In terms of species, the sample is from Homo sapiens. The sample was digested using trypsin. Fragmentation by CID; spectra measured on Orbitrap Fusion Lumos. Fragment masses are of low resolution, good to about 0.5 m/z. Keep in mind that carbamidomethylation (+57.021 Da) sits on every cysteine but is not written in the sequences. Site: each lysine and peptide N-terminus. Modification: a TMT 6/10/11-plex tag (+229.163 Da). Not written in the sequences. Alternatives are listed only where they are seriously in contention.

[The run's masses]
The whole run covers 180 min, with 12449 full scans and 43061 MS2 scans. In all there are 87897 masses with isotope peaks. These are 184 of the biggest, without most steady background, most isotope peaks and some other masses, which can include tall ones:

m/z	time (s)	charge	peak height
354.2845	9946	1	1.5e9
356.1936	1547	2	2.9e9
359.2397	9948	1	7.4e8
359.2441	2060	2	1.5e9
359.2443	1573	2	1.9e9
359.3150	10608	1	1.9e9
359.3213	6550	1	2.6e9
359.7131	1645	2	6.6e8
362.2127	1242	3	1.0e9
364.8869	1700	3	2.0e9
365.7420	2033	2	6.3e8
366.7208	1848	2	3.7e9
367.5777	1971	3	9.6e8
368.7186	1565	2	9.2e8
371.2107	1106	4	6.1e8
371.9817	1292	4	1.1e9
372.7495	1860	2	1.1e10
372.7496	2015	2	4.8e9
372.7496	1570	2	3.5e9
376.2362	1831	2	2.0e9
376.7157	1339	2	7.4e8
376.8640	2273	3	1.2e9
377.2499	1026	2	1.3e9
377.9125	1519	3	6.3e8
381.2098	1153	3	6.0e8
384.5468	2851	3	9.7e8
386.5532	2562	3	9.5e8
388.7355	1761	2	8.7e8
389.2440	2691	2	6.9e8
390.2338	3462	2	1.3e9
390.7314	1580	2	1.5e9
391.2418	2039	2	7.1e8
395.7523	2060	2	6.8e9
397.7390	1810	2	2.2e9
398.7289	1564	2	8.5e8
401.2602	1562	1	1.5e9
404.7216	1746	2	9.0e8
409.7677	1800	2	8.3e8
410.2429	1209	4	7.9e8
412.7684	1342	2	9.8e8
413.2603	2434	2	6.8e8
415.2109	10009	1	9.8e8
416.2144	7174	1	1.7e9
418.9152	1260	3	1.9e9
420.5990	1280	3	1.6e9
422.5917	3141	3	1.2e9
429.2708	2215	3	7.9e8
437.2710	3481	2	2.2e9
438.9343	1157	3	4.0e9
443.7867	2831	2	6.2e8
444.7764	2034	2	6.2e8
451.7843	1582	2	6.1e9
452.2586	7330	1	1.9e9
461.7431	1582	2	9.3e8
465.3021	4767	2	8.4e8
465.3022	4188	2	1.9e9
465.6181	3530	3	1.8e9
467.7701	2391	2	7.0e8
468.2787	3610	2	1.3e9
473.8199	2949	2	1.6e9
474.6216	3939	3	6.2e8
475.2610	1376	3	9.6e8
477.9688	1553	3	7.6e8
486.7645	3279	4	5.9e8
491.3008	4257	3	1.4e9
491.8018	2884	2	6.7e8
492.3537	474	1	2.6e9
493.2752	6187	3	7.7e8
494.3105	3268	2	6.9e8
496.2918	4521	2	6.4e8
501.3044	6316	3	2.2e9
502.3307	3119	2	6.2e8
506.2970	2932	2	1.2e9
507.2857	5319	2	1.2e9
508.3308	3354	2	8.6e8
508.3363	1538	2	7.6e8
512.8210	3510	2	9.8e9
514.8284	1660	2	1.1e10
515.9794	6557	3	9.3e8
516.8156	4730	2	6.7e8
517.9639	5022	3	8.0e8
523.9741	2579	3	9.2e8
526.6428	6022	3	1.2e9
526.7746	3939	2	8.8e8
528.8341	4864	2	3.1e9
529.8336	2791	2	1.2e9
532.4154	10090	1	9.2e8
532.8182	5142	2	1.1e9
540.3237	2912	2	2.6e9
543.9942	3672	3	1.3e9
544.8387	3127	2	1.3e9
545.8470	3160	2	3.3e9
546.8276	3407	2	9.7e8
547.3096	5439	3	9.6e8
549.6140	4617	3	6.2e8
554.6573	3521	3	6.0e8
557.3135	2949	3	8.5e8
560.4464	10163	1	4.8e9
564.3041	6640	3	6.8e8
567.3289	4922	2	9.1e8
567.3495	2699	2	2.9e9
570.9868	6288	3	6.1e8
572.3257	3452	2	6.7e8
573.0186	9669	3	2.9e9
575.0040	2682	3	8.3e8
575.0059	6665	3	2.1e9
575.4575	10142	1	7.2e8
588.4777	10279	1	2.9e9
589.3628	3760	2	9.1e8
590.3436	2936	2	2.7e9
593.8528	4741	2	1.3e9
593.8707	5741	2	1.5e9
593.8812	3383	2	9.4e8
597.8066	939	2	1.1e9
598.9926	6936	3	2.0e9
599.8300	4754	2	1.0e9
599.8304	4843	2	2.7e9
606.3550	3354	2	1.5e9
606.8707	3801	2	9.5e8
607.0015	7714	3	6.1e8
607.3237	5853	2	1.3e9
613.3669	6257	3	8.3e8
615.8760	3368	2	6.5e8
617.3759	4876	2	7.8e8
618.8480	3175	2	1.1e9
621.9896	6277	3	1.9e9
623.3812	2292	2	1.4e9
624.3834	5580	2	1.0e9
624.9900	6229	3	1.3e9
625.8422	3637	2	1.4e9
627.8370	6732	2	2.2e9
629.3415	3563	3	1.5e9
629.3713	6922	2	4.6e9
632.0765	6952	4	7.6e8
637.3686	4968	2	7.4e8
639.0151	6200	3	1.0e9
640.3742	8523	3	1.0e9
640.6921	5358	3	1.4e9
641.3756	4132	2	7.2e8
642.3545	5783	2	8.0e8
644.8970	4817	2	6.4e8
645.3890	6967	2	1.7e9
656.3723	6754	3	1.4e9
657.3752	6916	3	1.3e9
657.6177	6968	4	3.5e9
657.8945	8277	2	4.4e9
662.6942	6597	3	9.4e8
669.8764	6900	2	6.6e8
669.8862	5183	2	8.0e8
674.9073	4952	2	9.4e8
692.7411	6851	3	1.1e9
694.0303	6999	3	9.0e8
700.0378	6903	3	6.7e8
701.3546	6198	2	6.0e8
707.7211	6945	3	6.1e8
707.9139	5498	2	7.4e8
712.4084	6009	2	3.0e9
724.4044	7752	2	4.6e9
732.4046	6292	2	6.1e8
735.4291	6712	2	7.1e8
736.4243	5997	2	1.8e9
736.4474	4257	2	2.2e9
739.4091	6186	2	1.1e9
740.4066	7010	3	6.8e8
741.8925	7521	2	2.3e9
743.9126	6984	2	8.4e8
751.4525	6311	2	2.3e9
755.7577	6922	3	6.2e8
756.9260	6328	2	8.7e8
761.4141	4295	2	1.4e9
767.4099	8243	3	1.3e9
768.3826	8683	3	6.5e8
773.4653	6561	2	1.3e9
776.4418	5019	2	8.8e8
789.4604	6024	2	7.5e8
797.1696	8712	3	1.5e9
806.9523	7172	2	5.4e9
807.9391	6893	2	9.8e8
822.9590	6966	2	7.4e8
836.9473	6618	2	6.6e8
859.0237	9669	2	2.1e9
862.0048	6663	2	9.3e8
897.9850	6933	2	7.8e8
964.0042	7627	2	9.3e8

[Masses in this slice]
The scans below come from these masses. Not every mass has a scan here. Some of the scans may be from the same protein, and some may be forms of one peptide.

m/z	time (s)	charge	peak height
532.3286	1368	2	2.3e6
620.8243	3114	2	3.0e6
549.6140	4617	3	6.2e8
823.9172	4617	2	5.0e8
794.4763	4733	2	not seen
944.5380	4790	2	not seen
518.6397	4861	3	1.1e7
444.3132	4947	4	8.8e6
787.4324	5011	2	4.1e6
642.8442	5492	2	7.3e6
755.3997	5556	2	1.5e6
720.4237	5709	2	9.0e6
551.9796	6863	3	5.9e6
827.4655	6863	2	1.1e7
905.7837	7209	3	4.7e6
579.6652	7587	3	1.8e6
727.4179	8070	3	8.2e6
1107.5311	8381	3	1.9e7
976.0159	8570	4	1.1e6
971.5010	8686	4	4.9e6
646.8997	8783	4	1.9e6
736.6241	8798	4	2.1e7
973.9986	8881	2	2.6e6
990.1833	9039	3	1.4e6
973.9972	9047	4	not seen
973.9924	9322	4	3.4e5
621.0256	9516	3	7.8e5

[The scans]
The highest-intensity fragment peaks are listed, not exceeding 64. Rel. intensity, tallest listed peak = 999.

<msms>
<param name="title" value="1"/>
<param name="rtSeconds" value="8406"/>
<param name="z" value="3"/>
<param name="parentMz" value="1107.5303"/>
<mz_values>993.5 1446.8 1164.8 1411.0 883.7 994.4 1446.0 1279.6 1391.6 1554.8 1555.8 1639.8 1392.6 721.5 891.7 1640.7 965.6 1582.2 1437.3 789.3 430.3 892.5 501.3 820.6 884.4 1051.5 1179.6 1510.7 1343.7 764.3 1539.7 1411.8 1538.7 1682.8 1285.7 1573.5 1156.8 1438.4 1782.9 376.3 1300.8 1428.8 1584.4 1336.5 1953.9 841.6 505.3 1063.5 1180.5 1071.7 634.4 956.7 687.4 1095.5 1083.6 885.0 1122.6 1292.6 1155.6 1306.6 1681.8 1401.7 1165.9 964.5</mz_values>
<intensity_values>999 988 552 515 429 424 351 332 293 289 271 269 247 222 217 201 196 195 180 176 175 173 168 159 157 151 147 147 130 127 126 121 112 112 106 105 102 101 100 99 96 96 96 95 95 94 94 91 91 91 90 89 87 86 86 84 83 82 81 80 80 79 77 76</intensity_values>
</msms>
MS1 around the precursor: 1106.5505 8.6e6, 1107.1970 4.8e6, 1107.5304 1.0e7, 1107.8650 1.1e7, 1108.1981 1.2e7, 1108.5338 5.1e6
Fragment annotation: 376.3 y1 +K, 634.4 y3 +EE, 721.5 y4 +S, 891.7 y6 +GL, 1051.5 y7 +C, 1122.6 y8 +A, 1179.6 y9 +G, 1681.8 y13, 841.6 y13²⁺, 1782.9 y14 +T, 965.6 y15²⁺ +F, 1164.8 y19²⁺, 993.5 b6, 1292.6 b9 +PTT, 1391.6 b10 +V, 1538.7 b11 +F, 1639.8 b12 +T, 820.6 b12²⁺, 1071.7 b16²⁺, 1300.8 b21²⁺, 956.7 y15-H2O²⁺, 1155.6 y19-H2O²⁺, 1510.7 a11, 505.3 b2 or y2, 994.4 b6 13C, 1180.5 y9 13C, 1392.6 b10 13C, 1539.7 b11 13C, 1640.7 b12 13C
Call: CDYEN(-nh3)VPTTVFTPLEYGACGLSEEK, probability 70%

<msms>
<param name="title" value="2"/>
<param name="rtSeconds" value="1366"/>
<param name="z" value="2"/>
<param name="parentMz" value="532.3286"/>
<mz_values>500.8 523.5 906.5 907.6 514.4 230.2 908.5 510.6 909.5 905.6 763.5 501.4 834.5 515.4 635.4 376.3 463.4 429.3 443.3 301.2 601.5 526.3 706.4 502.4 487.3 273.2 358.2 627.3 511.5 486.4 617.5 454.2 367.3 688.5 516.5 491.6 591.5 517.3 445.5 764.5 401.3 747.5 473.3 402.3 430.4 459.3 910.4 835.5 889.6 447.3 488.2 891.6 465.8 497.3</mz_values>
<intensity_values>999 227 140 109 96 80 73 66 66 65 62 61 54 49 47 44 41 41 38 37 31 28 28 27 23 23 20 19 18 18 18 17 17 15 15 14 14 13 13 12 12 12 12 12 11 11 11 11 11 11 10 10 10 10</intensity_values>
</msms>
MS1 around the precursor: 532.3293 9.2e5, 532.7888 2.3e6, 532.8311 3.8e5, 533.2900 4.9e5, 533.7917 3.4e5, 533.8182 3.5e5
Fragment annotation: 376.3 y1 +K, 463.4 y2 +S, 635.4 y4 +TA, 706.4 y5 +A, 763.5 y6 +G, 301.2 b1 +A, 429.3 b3 +GA, 601.5 b5 +TA, 273.2 a1, 523.5 precursor-H2O²⁺, 430.4 b3 13C, 764.5 y6 13C
Call: AGATASK, probability 95%

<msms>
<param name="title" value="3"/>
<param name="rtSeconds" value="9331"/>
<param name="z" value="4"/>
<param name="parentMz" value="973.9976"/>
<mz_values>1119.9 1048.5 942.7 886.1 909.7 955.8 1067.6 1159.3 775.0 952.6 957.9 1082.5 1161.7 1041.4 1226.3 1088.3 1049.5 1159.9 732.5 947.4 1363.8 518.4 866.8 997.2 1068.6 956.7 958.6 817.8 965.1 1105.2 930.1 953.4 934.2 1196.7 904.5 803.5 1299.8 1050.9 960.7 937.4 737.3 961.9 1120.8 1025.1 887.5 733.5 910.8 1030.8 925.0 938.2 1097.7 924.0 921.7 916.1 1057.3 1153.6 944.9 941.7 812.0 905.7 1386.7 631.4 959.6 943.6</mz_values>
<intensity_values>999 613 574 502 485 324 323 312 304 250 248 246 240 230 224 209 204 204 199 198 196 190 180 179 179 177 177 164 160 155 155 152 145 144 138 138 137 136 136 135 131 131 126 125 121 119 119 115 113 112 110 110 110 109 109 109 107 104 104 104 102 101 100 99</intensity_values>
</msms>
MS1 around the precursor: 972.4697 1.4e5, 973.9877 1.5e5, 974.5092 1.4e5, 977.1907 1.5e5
Fragment annotation: 518.4 y4, 631.4 y5 +I, 732.5 y6 +T, 803.5 y7 +A, 904.5 y8 +T, 1067.6 y9 +Y, 1105.2 b14²⁺, 1161.7 b15²⁺ +L, 1226.3 b16²⁺ +E, 1299.8 b17²⁺ +F, 1363.8 b19²⁺ +GA, 887.5 y8-NH3, 733.5 y6 13C, 1068.6 y9 13C
Call: DFITEICKDDQEQQLEFGAVYTATITEIR with an M+1 precursor, probability 90%

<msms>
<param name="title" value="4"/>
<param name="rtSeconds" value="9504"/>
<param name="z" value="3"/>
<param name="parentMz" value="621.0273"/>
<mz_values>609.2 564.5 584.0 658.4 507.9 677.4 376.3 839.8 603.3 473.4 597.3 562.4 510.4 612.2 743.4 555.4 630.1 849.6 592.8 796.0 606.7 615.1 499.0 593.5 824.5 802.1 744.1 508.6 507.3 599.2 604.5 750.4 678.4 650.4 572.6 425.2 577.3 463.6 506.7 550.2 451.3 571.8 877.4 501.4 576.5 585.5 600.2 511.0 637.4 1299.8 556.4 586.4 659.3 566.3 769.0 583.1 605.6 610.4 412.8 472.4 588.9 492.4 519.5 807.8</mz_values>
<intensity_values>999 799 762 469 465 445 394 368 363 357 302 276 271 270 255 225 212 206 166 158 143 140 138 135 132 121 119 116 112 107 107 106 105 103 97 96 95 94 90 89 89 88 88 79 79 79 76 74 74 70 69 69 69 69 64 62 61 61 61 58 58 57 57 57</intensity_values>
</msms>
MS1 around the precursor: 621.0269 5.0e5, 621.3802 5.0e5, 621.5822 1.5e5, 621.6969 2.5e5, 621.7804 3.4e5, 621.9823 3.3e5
Fragment annotation: 376.3 y1 +K, 562.4 y2 +W, 677.4 y3 +D, 824.5 y4 +F, 412.8 y4²⁺, 463.6 y5²⁺ +T, 506.7 y6²⁺ +S, 637.4 b3 +FLF, 750.4 b4 +L, 849.6 b5 +V, 425.2 b5²⁺, 519.5 b7²⁺ +ST, 592.8 b8²⁺ +F, 1299.8 b9 +D, 650.4 b9²⁺, 472.4 b2-H2O, 510.4 b7-H2O²⁺, 584.0 b8-H2O²⁺, 615.1 precursor-H2O³⁺, 678.4 y3 13C
Call: FLFLVSTFDWK, probability 99%

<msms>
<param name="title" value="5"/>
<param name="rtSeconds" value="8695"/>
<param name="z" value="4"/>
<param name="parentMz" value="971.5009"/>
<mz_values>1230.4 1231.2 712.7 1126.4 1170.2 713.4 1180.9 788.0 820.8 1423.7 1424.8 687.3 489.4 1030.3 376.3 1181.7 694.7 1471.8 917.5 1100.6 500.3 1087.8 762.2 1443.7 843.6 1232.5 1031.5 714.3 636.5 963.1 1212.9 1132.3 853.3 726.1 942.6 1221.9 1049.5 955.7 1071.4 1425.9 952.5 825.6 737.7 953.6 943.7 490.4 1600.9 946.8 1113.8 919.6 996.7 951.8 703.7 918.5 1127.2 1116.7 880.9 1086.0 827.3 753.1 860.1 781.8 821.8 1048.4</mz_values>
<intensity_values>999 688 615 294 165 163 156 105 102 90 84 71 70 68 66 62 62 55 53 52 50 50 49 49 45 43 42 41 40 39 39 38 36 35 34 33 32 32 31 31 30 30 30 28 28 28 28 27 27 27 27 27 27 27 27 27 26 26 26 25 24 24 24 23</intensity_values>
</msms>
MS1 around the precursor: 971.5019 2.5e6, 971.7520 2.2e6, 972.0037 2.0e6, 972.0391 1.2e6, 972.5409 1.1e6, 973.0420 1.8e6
Fragment annotation: 376.3 y1 +K, 489.4 y2 +I, 636.5 y3 +F, 1100.6 y7, 1423.7 y10 +PPE, 712.7 y10²⁺, 1030.3 b14²⁺, 1087.8 b15²⁺ +D, 1180.9 b17²⁺ +GE, 1230.4 b18²⁺ +V, 490.4 y2 13C, 1424.8 y10 13C
Call: DPPANLFEDMDLNKDGEVPPEEFSTFIK with an M+1 precursor, probability 85%

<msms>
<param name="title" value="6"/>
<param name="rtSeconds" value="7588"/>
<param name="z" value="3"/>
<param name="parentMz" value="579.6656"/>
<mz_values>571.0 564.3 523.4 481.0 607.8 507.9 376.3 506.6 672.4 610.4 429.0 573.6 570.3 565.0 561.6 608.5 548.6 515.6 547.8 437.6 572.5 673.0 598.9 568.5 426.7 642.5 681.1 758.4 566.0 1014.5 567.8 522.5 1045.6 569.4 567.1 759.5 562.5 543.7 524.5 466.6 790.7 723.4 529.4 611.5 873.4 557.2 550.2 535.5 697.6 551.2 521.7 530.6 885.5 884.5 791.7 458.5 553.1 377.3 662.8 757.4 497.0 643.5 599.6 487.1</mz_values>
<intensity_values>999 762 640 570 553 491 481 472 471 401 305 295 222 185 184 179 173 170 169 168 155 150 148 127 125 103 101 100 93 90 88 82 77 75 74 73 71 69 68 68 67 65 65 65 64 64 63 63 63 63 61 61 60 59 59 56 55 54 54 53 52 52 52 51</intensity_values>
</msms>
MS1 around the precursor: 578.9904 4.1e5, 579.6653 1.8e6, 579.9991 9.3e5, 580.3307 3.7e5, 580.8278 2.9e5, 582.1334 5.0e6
Fragment annotation: 376.3 y1 +K, 523.4 y2 +F, 610.4 y3 +S, 723.4 y4 +L, 426.7 y5²⁺ +E, 529.4 b3 +LAD, 757.4 b5 +VE, 885.5 b6 +Q, 1014.5 b7 +E, 507.9 b7²⁺, 564.3 b8²⁺ +L, 607.8 b9²⁺ +S, 598.9 b9-H2O²⁺, 672.4 b10-H2O²⁺, 377.3 y1 13C, 524.5 y2 13C, 611.5 y3 13C
Call: LADVEQELSFK, probability 99%

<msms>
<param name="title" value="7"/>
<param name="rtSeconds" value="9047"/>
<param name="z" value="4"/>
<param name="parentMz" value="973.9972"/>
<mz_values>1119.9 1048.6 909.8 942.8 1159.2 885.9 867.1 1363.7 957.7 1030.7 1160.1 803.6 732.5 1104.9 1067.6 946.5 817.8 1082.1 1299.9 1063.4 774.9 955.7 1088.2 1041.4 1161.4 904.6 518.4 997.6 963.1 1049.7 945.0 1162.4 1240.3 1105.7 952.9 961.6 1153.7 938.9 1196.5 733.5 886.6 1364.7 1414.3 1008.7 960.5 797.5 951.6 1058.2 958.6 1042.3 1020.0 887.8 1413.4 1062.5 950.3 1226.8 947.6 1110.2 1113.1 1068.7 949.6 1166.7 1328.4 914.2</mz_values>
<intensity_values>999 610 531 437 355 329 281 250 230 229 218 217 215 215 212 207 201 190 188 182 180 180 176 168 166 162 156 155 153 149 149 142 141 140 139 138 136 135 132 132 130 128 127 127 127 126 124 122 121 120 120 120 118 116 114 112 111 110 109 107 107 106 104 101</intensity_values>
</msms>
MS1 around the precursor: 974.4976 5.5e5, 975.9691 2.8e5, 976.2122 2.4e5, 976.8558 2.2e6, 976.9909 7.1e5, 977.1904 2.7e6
Fragment annotation: 518.4 y4, 732.5 y6 +TI, 803.6 y7 +A, 904.6 y8 +T, 1067.6 y9 +Y, 1166.7 y10 +V, 1299.9 b17²⁺, 1328.4 b18²⁺ +G, 1363.7 b19²⁺ +A, 1413.4 b20²⁺ +V, 733.5 y6 13C, 1068.7 y9 13C
Call: DFITEICKDDQEQQLEFGAVYTATITEIR with an M+1 precursor, probability 95%

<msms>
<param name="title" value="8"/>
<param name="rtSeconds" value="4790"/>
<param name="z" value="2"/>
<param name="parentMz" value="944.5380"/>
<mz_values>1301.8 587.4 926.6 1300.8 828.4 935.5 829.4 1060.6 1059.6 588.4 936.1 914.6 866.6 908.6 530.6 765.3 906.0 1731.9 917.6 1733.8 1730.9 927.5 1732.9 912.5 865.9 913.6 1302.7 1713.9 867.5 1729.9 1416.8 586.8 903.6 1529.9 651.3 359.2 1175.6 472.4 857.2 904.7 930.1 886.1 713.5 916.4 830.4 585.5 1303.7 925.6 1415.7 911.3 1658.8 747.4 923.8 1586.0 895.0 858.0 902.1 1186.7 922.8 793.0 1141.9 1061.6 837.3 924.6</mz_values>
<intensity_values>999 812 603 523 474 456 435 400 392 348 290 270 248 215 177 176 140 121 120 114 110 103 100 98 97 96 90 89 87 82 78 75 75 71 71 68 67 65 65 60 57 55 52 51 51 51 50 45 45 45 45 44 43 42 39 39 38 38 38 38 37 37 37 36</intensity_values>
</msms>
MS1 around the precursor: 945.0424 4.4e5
Fragment annotation: 587.4 y5, 1059.6 y7 +KD, 530.6 y7²⁺, 1302.7 y9 +QD, 1415.7 y10 +L, 765.3 y11²⁺ +I, 359.2 b1 +E, 472.4 b2 +I, 585.5 b3 +L, 713.5 b4 +Q, 828.4 b5 +D, 1300.8 b7 +KD, 793.0 b10²⁺ +GLN, 935.5 precursor-H2O²⁺, 588.4 y5 13C, 1303.7 y9 13C
Call: EILQDKDGLNQR with an M+1 precursor, probability 65%; or EILQDKDGLNQ(deam)R, probability 25%; or EILQDKDGLN(deam)QR, probability 5%

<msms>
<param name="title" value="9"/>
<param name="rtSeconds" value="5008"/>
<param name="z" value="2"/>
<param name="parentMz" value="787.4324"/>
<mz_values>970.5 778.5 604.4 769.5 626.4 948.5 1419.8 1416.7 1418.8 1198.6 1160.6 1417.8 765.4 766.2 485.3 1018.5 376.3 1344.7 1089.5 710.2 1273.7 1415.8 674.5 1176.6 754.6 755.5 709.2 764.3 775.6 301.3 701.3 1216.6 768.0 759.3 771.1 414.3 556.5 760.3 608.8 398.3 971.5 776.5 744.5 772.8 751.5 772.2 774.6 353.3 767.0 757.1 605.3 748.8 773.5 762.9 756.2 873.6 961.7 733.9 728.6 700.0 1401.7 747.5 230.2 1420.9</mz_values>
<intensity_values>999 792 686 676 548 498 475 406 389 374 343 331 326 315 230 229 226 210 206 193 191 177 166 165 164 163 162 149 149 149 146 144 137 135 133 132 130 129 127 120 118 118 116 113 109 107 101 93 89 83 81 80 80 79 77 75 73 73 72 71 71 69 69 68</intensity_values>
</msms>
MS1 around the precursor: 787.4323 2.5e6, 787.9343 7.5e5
Fragment annotation: 376.3 y1 +K, 604.4 y3 +VE, 961.7 y6 +GYD(na), 1018.5 y7 +G, 1089.5 y8 +A, 1160.6 y9 +A, 1273.7 y10 +L, 301.3 b1 +A, 414.3 b2 +L, 485.3 b3 +A, 556.5 b4 +A, 970.5 b8, 1198.6 b10 +VE, 778.5 precursor-H2O²⁺, 605.3 y3 13C, 971.5 b8 13C
Call: ALAAGGYDVEK with a sodium ion in place of a proton (+21.982 Da); the site is not settled, probability 90%

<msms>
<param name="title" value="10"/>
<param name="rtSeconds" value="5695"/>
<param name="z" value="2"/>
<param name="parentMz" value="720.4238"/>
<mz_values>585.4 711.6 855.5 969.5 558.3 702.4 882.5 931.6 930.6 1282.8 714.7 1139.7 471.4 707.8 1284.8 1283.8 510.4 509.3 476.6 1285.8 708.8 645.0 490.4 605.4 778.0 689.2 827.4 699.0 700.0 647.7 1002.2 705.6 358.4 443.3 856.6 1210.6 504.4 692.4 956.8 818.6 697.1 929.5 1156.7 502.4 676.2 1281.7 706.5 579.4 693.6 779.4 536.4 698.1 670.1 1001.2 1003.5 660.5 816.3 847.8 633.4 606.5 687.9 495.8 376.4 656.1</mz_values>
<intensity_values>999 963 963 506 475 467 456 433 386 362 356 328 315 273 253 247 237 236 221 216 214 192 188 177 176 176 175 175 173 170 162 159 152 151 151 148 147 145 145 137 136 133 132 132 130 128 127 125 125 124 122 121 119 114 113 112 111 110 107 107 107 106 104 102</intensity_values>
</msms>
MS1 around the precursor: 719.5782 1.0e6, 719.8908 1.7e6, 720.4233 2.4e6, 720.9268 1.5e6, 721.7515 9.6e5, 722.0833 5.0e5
Fragment annotation: 585.4 y5, 882.5 y8 +PAE, 969.5 y9 +S, 1139.7 y11 +GL, 471.4 b3 +AGL, 558.3 b4 +S, 855.5 b7 +PAE, 443.3 a3, 711.6 precursor-H2O²⁺, 856.6 b7 13C
Call: AGLSPAEPLLSR, probability 99%

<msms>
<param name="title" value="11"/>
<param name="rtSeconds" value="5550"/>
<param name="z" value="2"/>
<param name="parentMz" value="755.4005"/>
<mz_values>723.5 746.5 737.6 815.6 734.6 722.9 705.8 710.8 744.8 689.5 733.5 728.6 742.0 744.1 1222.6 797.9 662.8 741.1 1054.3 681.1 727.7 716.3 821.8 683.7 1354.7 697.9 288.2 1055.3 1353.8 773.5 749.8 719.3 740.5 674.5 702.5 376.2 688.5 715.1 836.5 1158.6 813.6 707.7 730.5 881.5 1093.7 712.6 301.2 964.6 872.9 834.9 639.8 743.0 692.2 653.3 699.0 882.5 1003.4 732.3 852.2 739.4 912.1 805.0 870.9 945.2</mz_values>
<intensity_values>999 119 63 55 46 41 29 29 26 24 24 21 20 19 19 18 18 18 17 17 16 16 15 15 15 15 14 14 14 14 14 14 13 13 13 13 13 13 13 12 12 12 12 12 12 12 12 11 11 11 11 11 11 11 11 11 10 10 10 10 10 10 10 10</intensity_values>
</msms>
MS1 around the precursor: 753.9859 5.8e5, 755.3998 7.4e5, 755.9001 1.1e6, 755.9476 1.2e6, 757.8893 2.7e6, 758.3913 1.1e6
Fragment annotation: 689.5 b4, 746.5 precursor-H2O²⁺
Call: AFQIM(ox)QEELR, probability 90%

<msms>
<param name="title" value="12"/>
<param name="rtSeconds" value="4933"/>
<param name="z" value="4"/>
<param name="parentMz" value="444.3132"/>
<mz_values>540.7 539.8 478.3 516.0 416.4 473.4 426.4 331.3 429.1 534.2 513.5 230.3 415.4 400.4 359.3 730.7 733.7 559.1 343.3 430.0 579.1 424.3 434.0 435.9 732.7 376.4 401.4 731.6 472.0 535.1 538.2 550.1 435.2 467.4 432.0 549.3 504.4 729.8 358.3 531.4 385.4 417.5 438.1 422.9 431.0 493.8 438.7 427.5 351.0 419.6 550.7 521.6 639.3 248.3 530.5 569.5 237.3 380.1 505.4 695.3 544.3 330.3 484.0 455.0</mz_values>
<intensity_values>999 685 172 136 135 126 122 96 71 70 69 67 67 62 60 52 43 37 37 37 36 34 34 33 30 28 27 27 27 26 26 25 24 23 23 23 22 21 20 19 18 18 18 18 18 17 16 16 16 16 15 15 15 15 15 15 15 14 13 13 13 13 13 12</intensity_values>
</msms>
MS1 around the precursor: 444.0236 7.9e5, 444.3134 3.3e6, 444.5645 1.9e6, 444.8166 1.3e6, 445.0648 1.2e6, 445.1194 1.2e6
Fragment annotation: 376.4 y1 +K, 733.7 y2 +K, 473.4 y4²⁺ +IV, 478.3 y6³⁺ +KE, 343.3 b1 +I
Call: IKEIVKK, probability 75%; or LKEIVKK, probability 10%

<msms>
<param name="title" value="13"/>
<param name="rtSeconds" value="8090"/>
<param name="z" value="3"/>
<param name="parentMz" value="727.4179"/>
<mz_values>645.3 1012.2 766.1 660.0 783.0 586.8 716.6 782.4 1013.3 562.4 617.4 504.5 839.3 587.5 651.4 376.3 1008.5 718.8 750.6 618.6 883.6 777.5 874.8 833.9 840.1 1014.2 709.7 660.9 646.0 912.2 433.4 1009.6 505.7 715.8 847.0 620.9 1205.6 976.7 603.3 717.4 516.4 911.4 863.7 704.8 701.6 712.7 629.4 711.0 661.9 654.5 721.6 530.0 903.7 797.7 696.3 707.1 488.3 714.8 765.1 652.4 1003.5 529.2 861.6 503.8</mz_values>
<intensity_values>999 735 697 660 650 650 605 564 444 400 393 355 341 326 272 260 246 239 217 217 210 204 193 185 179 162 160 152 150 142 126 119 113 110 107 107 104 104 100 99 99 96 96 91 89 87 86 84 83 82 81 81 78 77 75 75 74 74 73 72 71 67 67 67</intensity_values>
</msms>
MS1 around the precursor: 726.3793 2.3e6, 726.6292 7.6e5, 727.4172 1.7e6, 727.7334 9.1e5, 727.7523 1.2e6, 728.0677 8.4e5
Fragment annotation: 376.3 y1 +K, 433.4 y2 +G, 504.5 y3 +A, 617.4 y4 +L, 861.6 y6 +ED, 1008.5 y7 +F, 562.4 y8²⁺ +D, 797.7 y10²⁺ +LK, 847.0 y11²⁺ +V, 911.4 y12²⁺ +E, 488.3 b2 +EE, 529.2 b5²⁺ +VLK, 586.8 b6²⁺ +D, 782.4 b9²⁺ +FED, 839.3 b10²⁺ +L, 874.8 b11²⁺ +A, 651.4 b7-H2O²⁺, 721.6 precursor-H2O³⁺, 505.7 y3 13C, 1009.6 y7 13C
Call: EEVLKDFEDLAGK, probability 99%

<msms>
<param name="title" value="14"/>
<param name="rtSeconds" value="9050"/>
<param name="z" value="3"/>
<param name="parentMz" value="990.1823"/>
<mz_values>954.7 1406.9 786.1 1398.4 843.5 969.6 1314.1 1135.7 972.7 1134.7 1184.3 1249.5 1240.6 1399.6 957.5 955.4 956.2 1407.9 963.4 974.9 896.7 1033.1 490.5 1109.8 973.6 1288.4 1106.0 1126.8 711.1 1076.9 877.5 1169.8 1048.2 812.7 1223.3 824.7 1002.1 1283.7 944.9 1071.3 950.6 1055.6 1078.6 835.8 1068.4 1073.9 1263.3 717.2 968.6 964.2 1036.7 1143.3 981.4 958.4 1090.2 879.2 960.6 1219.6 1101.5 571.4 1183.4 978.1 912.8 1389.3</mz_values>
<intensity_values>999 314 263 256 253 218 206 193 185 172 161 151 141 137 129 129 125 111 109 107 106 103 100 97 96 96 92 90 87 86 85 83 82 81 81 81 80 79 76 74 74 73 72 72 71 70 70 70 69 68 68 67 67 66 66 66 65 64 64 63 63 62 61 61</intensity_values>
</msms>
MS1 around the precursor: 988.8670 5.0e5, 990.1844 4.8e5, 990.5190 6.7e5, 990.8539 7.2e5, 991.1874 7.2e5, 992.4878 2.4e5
Fragment annotation: no assignments
Call: unassigned

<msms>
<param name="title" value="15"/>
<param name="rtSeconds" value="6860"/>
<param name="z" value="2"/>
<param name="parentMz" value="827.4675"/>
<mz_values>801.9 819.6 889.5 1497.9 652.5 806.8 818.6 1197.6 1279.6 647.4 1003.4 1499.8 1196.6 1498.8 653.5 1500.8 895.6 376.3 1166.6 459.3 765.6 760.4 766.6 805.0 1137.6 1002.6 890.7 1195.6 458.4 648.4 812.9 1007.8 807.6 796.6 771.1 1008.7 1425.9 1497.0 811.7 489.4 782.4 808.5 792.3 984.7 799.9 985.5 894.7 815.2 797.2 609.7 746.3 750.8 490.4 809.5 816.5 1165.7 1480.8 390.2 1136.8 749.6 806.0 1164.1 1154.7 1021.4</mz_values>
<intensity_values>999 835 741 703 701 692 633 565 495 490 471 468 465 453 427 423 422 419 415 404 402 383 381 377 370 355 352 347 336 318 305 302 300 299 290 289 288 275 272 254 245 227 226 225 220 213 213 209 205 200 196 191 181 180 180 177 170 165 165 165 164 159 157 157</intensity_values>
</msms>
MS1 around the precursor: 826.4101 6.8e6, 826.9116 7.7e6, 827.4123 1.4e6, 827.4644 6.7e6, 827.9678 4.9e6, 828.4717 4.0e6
Fragment annotation: 376.3 y1 +K, 489.4 y2 +L, 652.5 y3 +Y, 765.6 y4 +I, 894.7 y5 +E, 1007.8 y6 +I, 1136.8 y7 +E, 390.2 b1 +C, 647.4 b3 +QE, 760.4 b4 +I, 889.5 b5 +E, 1002.6 b6 +I, 1165.7 b7 +Y, 818.6 precursor-H2O²⁺, 890.7 b5 13C
Call: CQEIEIYLK, probability 99%

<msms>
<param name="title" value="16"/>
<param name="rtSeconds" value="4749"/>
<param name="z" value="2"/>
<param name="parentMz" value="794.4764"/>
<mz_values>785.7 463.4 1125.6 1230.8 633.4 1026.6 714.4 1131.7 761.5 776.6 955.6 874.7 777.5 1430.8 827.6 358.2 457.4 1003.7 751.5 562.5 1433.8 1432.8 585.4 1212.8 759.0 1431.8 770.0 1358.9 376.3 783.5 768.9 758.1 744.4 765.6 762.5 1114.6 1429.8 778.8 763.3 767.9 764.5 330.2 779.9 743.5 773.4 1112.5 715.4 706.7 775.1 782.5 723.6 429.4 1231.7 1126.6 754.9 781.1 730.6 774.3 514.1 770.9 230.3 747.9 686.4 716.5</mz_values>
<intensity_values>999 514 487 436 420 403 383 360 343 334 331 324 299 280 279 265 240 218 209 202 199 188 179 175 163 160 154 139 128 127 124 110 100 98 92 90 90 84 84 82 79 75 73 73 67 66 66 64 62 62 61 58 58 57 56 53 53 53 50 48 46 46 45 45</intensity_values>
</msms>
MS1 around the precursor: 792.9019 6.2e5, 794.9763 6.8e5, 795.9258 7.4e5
Fragment annotation: 376.3 y1 +K, 463.4 y2 +S, 562.5 y3 +V, 633.4 y4 +A, 761.5 y5 +Q, 874.7 y6 +L, 1003.7 y7 +E, 1131.7 y8 +Q, 1230.8 y9 +V, 358.2 b1 +Q, 457.4 b2 +V, 585.4 b3 +Q, 714.4 b4 +E, 827.6 b5 +L, 955.6 b6 +Q, 1026.6 b7 +A, 1125.6 b8 +V, 1212.8 b9 +S, 743.5 y5-H2O, 744.4 y5-NH3, 1114.6 y8-NH3, 330.2 a1, 429.4 a2, 686.4 a4, 785.7 precursor-H2O²⁺, 715.4 b4 13C, 762.5 y5 13C, 1126.6 b8 13C, 1231.7 y9 13C
Call: QVQELQAVSK, probability 99%

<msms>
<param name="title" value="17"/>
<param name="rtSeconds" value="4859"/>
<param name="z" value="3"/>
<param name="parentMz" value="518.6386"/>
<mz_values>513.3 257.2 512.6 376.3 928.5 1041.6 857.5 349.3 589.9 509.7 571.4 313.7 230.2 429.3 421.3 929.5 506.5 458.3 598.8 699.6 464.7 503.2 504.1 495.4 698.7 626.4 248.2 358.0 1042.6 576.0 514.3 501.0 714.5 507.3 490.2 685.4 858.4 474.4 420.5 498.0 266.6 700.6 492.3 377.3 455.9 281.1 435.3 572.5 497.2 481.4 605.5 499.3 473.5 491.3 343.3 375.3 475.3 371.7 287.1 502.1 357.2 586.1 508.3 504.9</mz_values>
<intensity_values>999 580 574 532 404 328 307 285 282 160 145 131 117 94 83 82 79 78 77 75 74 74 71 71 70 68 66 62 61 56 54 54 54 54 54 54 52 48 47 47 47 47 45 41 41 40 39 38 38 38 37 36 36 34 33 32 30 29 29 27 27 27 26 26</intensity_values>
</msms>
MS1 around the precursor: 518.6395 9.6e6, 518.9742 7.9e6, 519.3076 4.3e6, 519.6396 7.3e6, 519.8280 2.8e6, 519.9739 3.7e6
Fragment annotation: 376.3 y1 +K, 513.3 y2 +H, 257.2 y2²⁺, 626.4 y3 +I, 313.7 y3²⁺, 349.3 y4²⁺ +A, 435.3 y6²⁺ +GD, 492.3 y7²⁺ +N, 605.5 y9²⁺ +II, 458.3 b2 +DI, 571.4 b3 +I, 685.4 b4 +N, 371.7 b5²⁺ +G, 857.5 b6 +D, 429.3 b6²⁺, 928.5 b7 +A, 1041.6 b8 +I, 589.9 b9²⁺ +H, 495.4 y2-H2O, 377.3 y1 13C, 514.3 y2 13C, 572.5 b3 13C, 858.4 b6 13C, 929.5 b7 13C, 1042.6 b8 13C
Call: DIINGDAIHK, probability 99%

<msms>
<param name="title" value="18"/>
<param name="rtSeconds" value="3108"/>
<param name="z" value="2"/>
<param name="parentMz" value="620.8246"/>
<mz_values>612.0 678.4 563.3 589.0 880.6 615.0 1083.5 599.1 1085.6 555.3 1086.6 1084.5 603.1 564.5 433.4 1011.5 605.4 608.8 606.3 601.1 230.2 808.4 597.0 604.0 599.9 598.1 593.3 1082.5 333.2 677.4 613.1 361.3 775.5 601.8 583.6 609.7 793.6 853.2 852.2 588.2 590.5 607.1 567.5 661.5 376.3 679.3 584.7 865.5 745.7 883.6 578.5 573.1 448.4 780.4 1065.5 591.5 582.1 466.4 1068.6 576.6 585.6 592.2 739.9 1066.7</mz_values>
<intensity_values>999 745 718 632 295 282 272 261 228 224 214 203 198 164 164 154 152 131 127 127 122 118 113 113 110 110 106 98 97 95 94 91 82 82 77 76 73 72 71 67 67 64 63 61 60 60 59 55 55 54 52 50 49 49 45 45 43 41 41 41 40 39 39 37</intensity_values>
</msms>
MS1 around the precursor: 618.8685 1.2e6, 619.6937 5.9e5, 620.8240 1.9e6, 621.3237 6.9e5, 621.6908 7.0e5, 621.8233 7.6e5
Fragment annotation: 376.3 y1 +K, 433.4 y2 +G, 678.4 y4 +NM, 793.6 y5 +D, 880.6 y6 +S, 361.3 b1 +M, 448.4 b2 +S, 563.3 b3 +D, 677.4 b4 +N, 808.4 b5 +M, 865.5 b6 +G, 661.5 y4-NH3, 775.5 y5-H2O, 333.2 a1, 780.4 a5, 612.0 precursor-H2O²⁺, 679.3 y4 13C
Call: MSDNMGK, probability 99%

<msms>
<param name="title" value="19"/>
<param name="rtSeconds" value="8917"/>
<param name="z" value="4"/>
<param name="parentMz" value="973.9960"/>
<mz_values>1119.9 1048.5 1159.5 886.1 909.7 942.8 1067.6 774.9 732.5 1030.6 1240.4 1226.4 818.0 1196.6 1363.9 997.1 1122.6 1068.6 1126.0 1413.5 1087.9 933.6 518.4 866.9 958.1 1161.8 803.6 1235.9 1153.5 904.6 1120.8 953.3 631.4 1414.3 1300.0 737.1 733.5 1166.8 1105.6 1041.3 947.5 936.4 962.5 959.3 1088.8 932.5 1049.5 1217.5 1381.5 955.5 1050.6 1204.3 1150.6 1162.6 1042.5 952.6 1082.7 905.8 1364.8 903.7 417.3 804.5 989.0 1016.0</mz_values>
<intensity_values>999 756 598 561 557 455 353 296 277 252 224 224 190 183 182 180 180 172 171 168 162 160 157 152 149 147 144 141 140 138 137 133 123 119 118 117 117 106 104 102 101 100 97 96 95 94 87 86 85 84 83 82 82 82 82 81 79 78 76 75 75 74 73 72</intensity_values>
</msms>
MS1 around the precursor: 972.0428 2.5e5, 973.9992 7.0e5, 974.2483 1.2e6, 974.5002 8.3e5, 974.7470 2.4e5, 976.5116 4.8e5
Fragment annotation: 417.3 y3 +EIR, 518.4 y4 +T, 631.4 y5 +I, 732.5 y6 +T, 803.6 y7 +A, 904.6 y8 +T, 1067.6 y9 +Y, 1166.8 y10 +V, 1105.6 b14²⁺, 903.7 b11-H2O²⁺, 733.5 y6 13C, 804.5 y7 13C, 905.8 y8 13C, 1068.6 y9 13C
Call: DFITEICKDDQEQ(deam)QLEFGAVYTATITEIR, probability 25%; or DFITEICKDDQEQQLEFGAVYTATITEIR with an M+1 precursor, probability 25%; or DFITEICKDDQ(deam)EQQLEFGAVYTATITEIR, probability 25%; or DFITEICKDDQEQQ(deam)LEFGAVYTATITEIR, probability 20%

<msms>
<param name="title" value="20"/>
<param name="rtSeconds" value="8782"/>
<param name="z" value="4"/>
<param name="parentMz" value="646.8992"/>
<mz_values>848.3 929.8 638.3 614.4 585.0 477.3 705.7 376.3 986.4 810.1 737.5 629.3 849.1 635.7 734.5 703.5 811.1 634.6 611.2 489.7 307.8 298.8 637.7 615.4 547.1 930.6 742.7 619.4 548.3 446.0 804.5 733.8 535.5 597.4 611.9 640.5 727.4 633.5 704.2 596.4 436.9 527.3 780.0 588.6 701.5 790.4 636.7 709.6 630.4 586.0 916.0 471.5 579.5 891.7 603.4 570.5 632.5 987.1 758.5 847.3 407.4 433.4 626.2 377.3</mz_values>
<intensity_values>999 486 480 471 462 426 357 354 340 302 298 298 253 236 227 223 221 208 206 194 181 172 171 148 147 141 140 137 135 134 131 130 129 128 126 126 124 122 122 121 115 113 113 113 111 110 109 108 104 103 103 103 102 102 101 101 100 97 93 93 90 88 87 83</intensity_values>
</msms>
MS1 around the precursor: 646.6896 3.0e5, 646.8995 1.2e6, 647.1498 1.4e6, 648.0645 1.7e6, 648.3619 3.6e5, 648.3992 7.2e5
Fragment annotation: 376.3 y1 +K, 477.3 y2 +T, 614.4 y3 +H, 727.4 y4 +L, 588.6 y8²⁺, 758.5 y11²⁺ +VLQ, 407.4 b3²⁺ +KII, 471.5 b4²⁺ +Q, 535.5 b5²⁺ +Q, 585.0 b6²⁺ +V, 705.7 b8²⁺ +LQ, 848.3 b11²⁺ +GLD, 929.8 b12²⁺ +Y, 986.4 b13²⁺ +L, 596.4 y3-H2O, 377.3 y1 13C, 615.4 y3 13C
Call: KIIQQVLQGLDYLHTK, probability 99%

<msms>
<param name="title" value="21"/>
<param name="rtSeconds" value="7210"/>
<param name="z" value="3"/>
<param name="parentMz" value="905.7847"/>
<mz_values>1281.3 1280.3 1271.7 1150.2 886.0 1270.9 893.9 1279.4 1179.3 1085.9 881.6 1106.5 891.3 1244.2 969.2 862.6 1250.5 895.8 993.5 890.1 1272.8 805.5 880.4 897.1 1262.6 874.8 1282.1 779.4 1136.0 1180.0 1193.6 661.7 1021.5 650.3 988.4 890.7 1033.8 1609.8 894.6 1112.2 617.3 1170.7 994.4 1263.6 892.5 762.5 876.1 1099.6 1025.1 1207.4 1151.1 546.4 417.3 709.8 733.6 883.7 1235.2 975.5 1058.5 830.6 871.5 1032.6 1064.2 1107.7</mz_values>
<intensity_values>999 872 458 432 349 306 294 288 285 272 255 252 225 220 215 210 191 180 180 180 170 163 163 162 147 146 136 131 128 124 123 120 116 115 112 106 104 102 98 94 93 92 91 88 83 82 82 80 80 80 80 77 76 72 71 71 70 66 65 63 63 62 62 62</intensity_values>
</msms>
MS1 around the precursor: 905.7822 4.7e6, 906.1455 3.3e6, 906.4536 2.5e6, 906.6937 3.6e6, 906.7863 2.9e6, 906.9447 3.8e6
Fragment annotation: 417.3 y3 +LER, 546.4 y4 +E, 1032.6 y6 +KE, 1250.5 y8 +SM, 661.7 y9²⁺ +A, 1609.8 y12 +SSN, 805.5 y12²⁺, 969.2 y15²⁺ +TLL, 1033.8 y16²⁺ +E, 1179.3 y18²⁺ +CM, 650.3 b3 +ECM, 779.4 b4 +E, 880.4 b5 +T, 993.5 b6 +L, 1106.5 b7 +L, 1193.6 b8 +S, 1280.3 b9 +S, 733.6 b11²⁺ +NA, 1085.9 b15²⁺, 1150.2 b16²⁺ +E, 1270.9 b18²⁺ +LE, 975.5 b6-H2O, 994.4 b6 13C, 1107.7 b7 13C
Call: ECMETLLSSNASMKEELER, probability 99%

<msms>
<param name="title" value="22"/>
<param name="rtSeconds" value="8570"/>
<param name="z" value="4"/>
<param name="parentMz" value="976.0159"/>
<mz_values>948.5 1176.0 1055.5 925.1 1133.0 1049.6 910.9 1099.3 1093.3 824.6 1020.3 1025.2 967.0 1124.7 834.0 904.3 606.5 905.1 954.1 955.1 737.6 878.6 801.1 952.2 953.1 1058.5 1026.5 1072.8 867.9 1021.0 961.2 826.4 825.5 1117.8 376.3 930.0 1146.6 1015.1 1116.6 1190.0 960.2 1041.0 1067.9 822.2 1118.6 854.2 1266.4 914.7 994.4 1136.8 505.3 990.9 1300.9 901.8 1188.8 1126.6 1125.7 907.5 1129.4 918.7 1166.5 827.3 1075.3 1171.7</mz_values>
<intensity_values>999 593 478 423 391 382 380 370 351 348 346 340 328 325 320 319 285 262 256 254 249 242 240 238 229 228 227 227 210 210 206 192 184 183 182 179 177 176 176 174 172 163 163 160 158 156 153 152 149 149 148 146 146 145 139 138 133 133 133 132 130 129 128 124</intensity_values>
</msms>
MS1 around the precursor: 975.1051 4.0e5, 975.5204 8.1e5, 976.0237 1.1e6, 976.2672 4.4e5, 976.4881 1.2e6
Fragment annotation: 376.3 y1 +K, 505.3 y2 +E, 606.5 y3 +T, 737.6 y4 +M, 824.6 y5 +S, 1171.7 y8 +ISF, 1015.1 b13²⁺, 1072.8 b14²⁺ +D, 1136.8 b15²⁺ +Q, 801.1 b16³⁺ +Q, 834.0 b17³⁺ +V, 910.9 b19³⁺ +TE, 948.5 b20³⁺ +I, 1026.5 b22³⁺ +SF, 1055.5 b23³⁺ +S, 1099.3 b24³⁺ +M, 1133.0 b25³⁺ +T, 1176.0 b26³⁺ +E, 867.9 y18³⁺ or b18³⁺, 825.5 y5 13C
Call: RDVETLQQTIEEKDQQVTEISFSMTEK with an M+1 precursor, probability 75%

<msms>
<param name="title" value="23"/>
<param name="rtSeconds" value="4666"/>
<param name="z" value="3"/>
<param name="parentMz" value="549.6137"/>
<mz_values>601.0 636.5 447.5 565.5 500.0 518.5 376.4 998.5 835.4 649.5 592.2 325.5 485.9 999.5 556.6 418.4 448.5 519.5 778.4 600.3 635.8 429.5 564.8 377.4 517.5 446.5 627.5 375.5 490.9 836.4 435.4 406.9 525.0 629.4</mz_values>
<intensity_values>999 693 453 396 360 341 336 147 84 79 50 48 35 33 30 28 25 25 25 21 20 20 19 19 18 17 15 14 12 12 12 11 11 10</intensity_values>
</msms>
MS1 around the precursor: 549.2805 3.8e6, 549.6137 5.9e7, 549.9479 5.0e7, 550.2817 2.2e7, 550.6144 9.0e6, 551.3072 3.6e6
Fragment annotation: 376.4 y1 +K, 447.5 y2 +A, 518.5 y3 +A, 649.5 y4 +M, 325.5 y4²⁺, 778.4 b5, 835.4 b6 +G, 418.4 b6²⁺, 998.5 b7 +Y, 500.0 b7²⁺, 565.5 b8²⁺ +M, 601.0 b9²⁺ +A, 636.5 b10²⁺ +A, 377.4 y1 13C, 448.5 y2 13C, 519.5 y3 13C, 836.4 b6 13C, 999.5 b7 13C
Call: DNSTMGYMAAK, probability 99%

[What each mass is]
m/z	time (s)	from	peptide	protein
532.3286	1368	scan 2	AGATASK	ANKLE2
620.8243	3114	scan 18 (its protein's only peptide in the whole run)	MSDNMGK	SNX13 (rests on one peptide)
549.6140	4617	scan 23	DNSTMGYMAAK	HSP90AA1
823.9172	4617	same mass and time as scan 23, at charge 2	DNSTMGYMAAK	HSP90AA1
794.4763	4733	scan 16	QVQELQAVSK	a variant or close relative of GOLGB1
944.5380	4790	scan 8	EILQDKDGLNQR with an M+1 precursor (uncertain)	NOL6
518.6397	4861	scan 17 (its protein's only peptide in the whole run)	DIINGDAIHK	SCAI (rests on one peptide)
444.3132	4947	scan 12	IKEIVKK (I or L uncertain)	HSP90AA1 (or a close relative)
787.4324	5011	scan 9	ALAAGGYDVEK plus a sodium ion in place of a proton (+21.982 Da), site not determined	H1-5
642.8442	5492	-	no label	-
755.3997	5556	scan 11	AFQIM(ox)QEELR	GOLGB1
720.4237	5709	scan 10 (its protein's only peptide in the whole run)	AGLSPAEPLLSR	MED26 (rests on one peptide)
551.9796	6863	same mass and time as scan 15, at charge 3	CQEIEIYLK	GOLGB1
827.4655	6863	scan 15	CQEIEIYLK	GOLGB1
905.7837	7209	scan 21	ECMETLLSSNASMKEELER	GOLGB1
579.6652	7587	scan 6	LADVEQELSFK	DLG5
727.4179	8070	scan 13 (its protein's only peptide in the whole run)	EEVLKDFEDLAGK	THUMPD3 (rests on one peptide)
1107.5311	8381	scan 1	CDYEN(-nh3)VPTTVFTPLEYGACGLSEEK (uncertain)	TXNRD1, if the peptide is right
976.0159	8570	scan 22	RDVETLQQTIEEKDQQVTEISFSMTEK with an M+1 precursor (uncertain)	GOLGB1, if the peptide is right
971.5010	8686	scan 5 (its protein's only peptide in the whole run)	DPPANLFEDMDLNKDGEVPPEEFSTFIK with an M+1 precursor	FKBP10 (rests on one peptide)
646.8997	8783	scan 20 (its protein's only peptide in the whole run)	KIIQQVLQGLDYLHTK	SRPK1 (rests on one peptide)
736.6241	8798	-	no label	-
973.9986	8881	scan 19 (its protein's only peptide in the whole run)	DFITEICKDDQEQ(deam)QLEFGAVYTATITEIR (modification uncertain)	PNPT1 (rests on one peptide)
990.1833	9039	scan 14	no label	-
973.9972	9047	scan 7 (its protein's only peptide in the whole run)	DFITEICKDDQEQQLEFGAVYTATITEIR with an M+1 precursor	PNPT1 (rests on one peptide)
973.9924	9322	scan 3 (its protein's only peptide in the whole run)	DFITEICKDDQEQQLEFGAVYTATITEIR with an M+1 precursor	PNPT1 (rests on one peptide)
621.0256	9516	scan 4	FLFLVSTFDWK	NOL6

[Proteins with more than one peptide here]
- Scans 4 and 8: 2 peptides of Nucleolar protein 6 (NOL6, Q9H6R4). These scans cover residues 187-198 and 903-913 of its 1146 residues.
- Scans 11, 15, 16 and 21: 4 peptides of Golgin subfamily B member 1 (GOLGB1, Q14789) or of its close relatives. Scan 22 may belong here too.
- Scans 12 and 23: 2 peptides of Heat shock protein HSP 90-alpha (HSP90AA1, P07900). These scans cover residues 203-209 and 621-631 of its 732 residues. 1 of the peptides could also come from a close relative.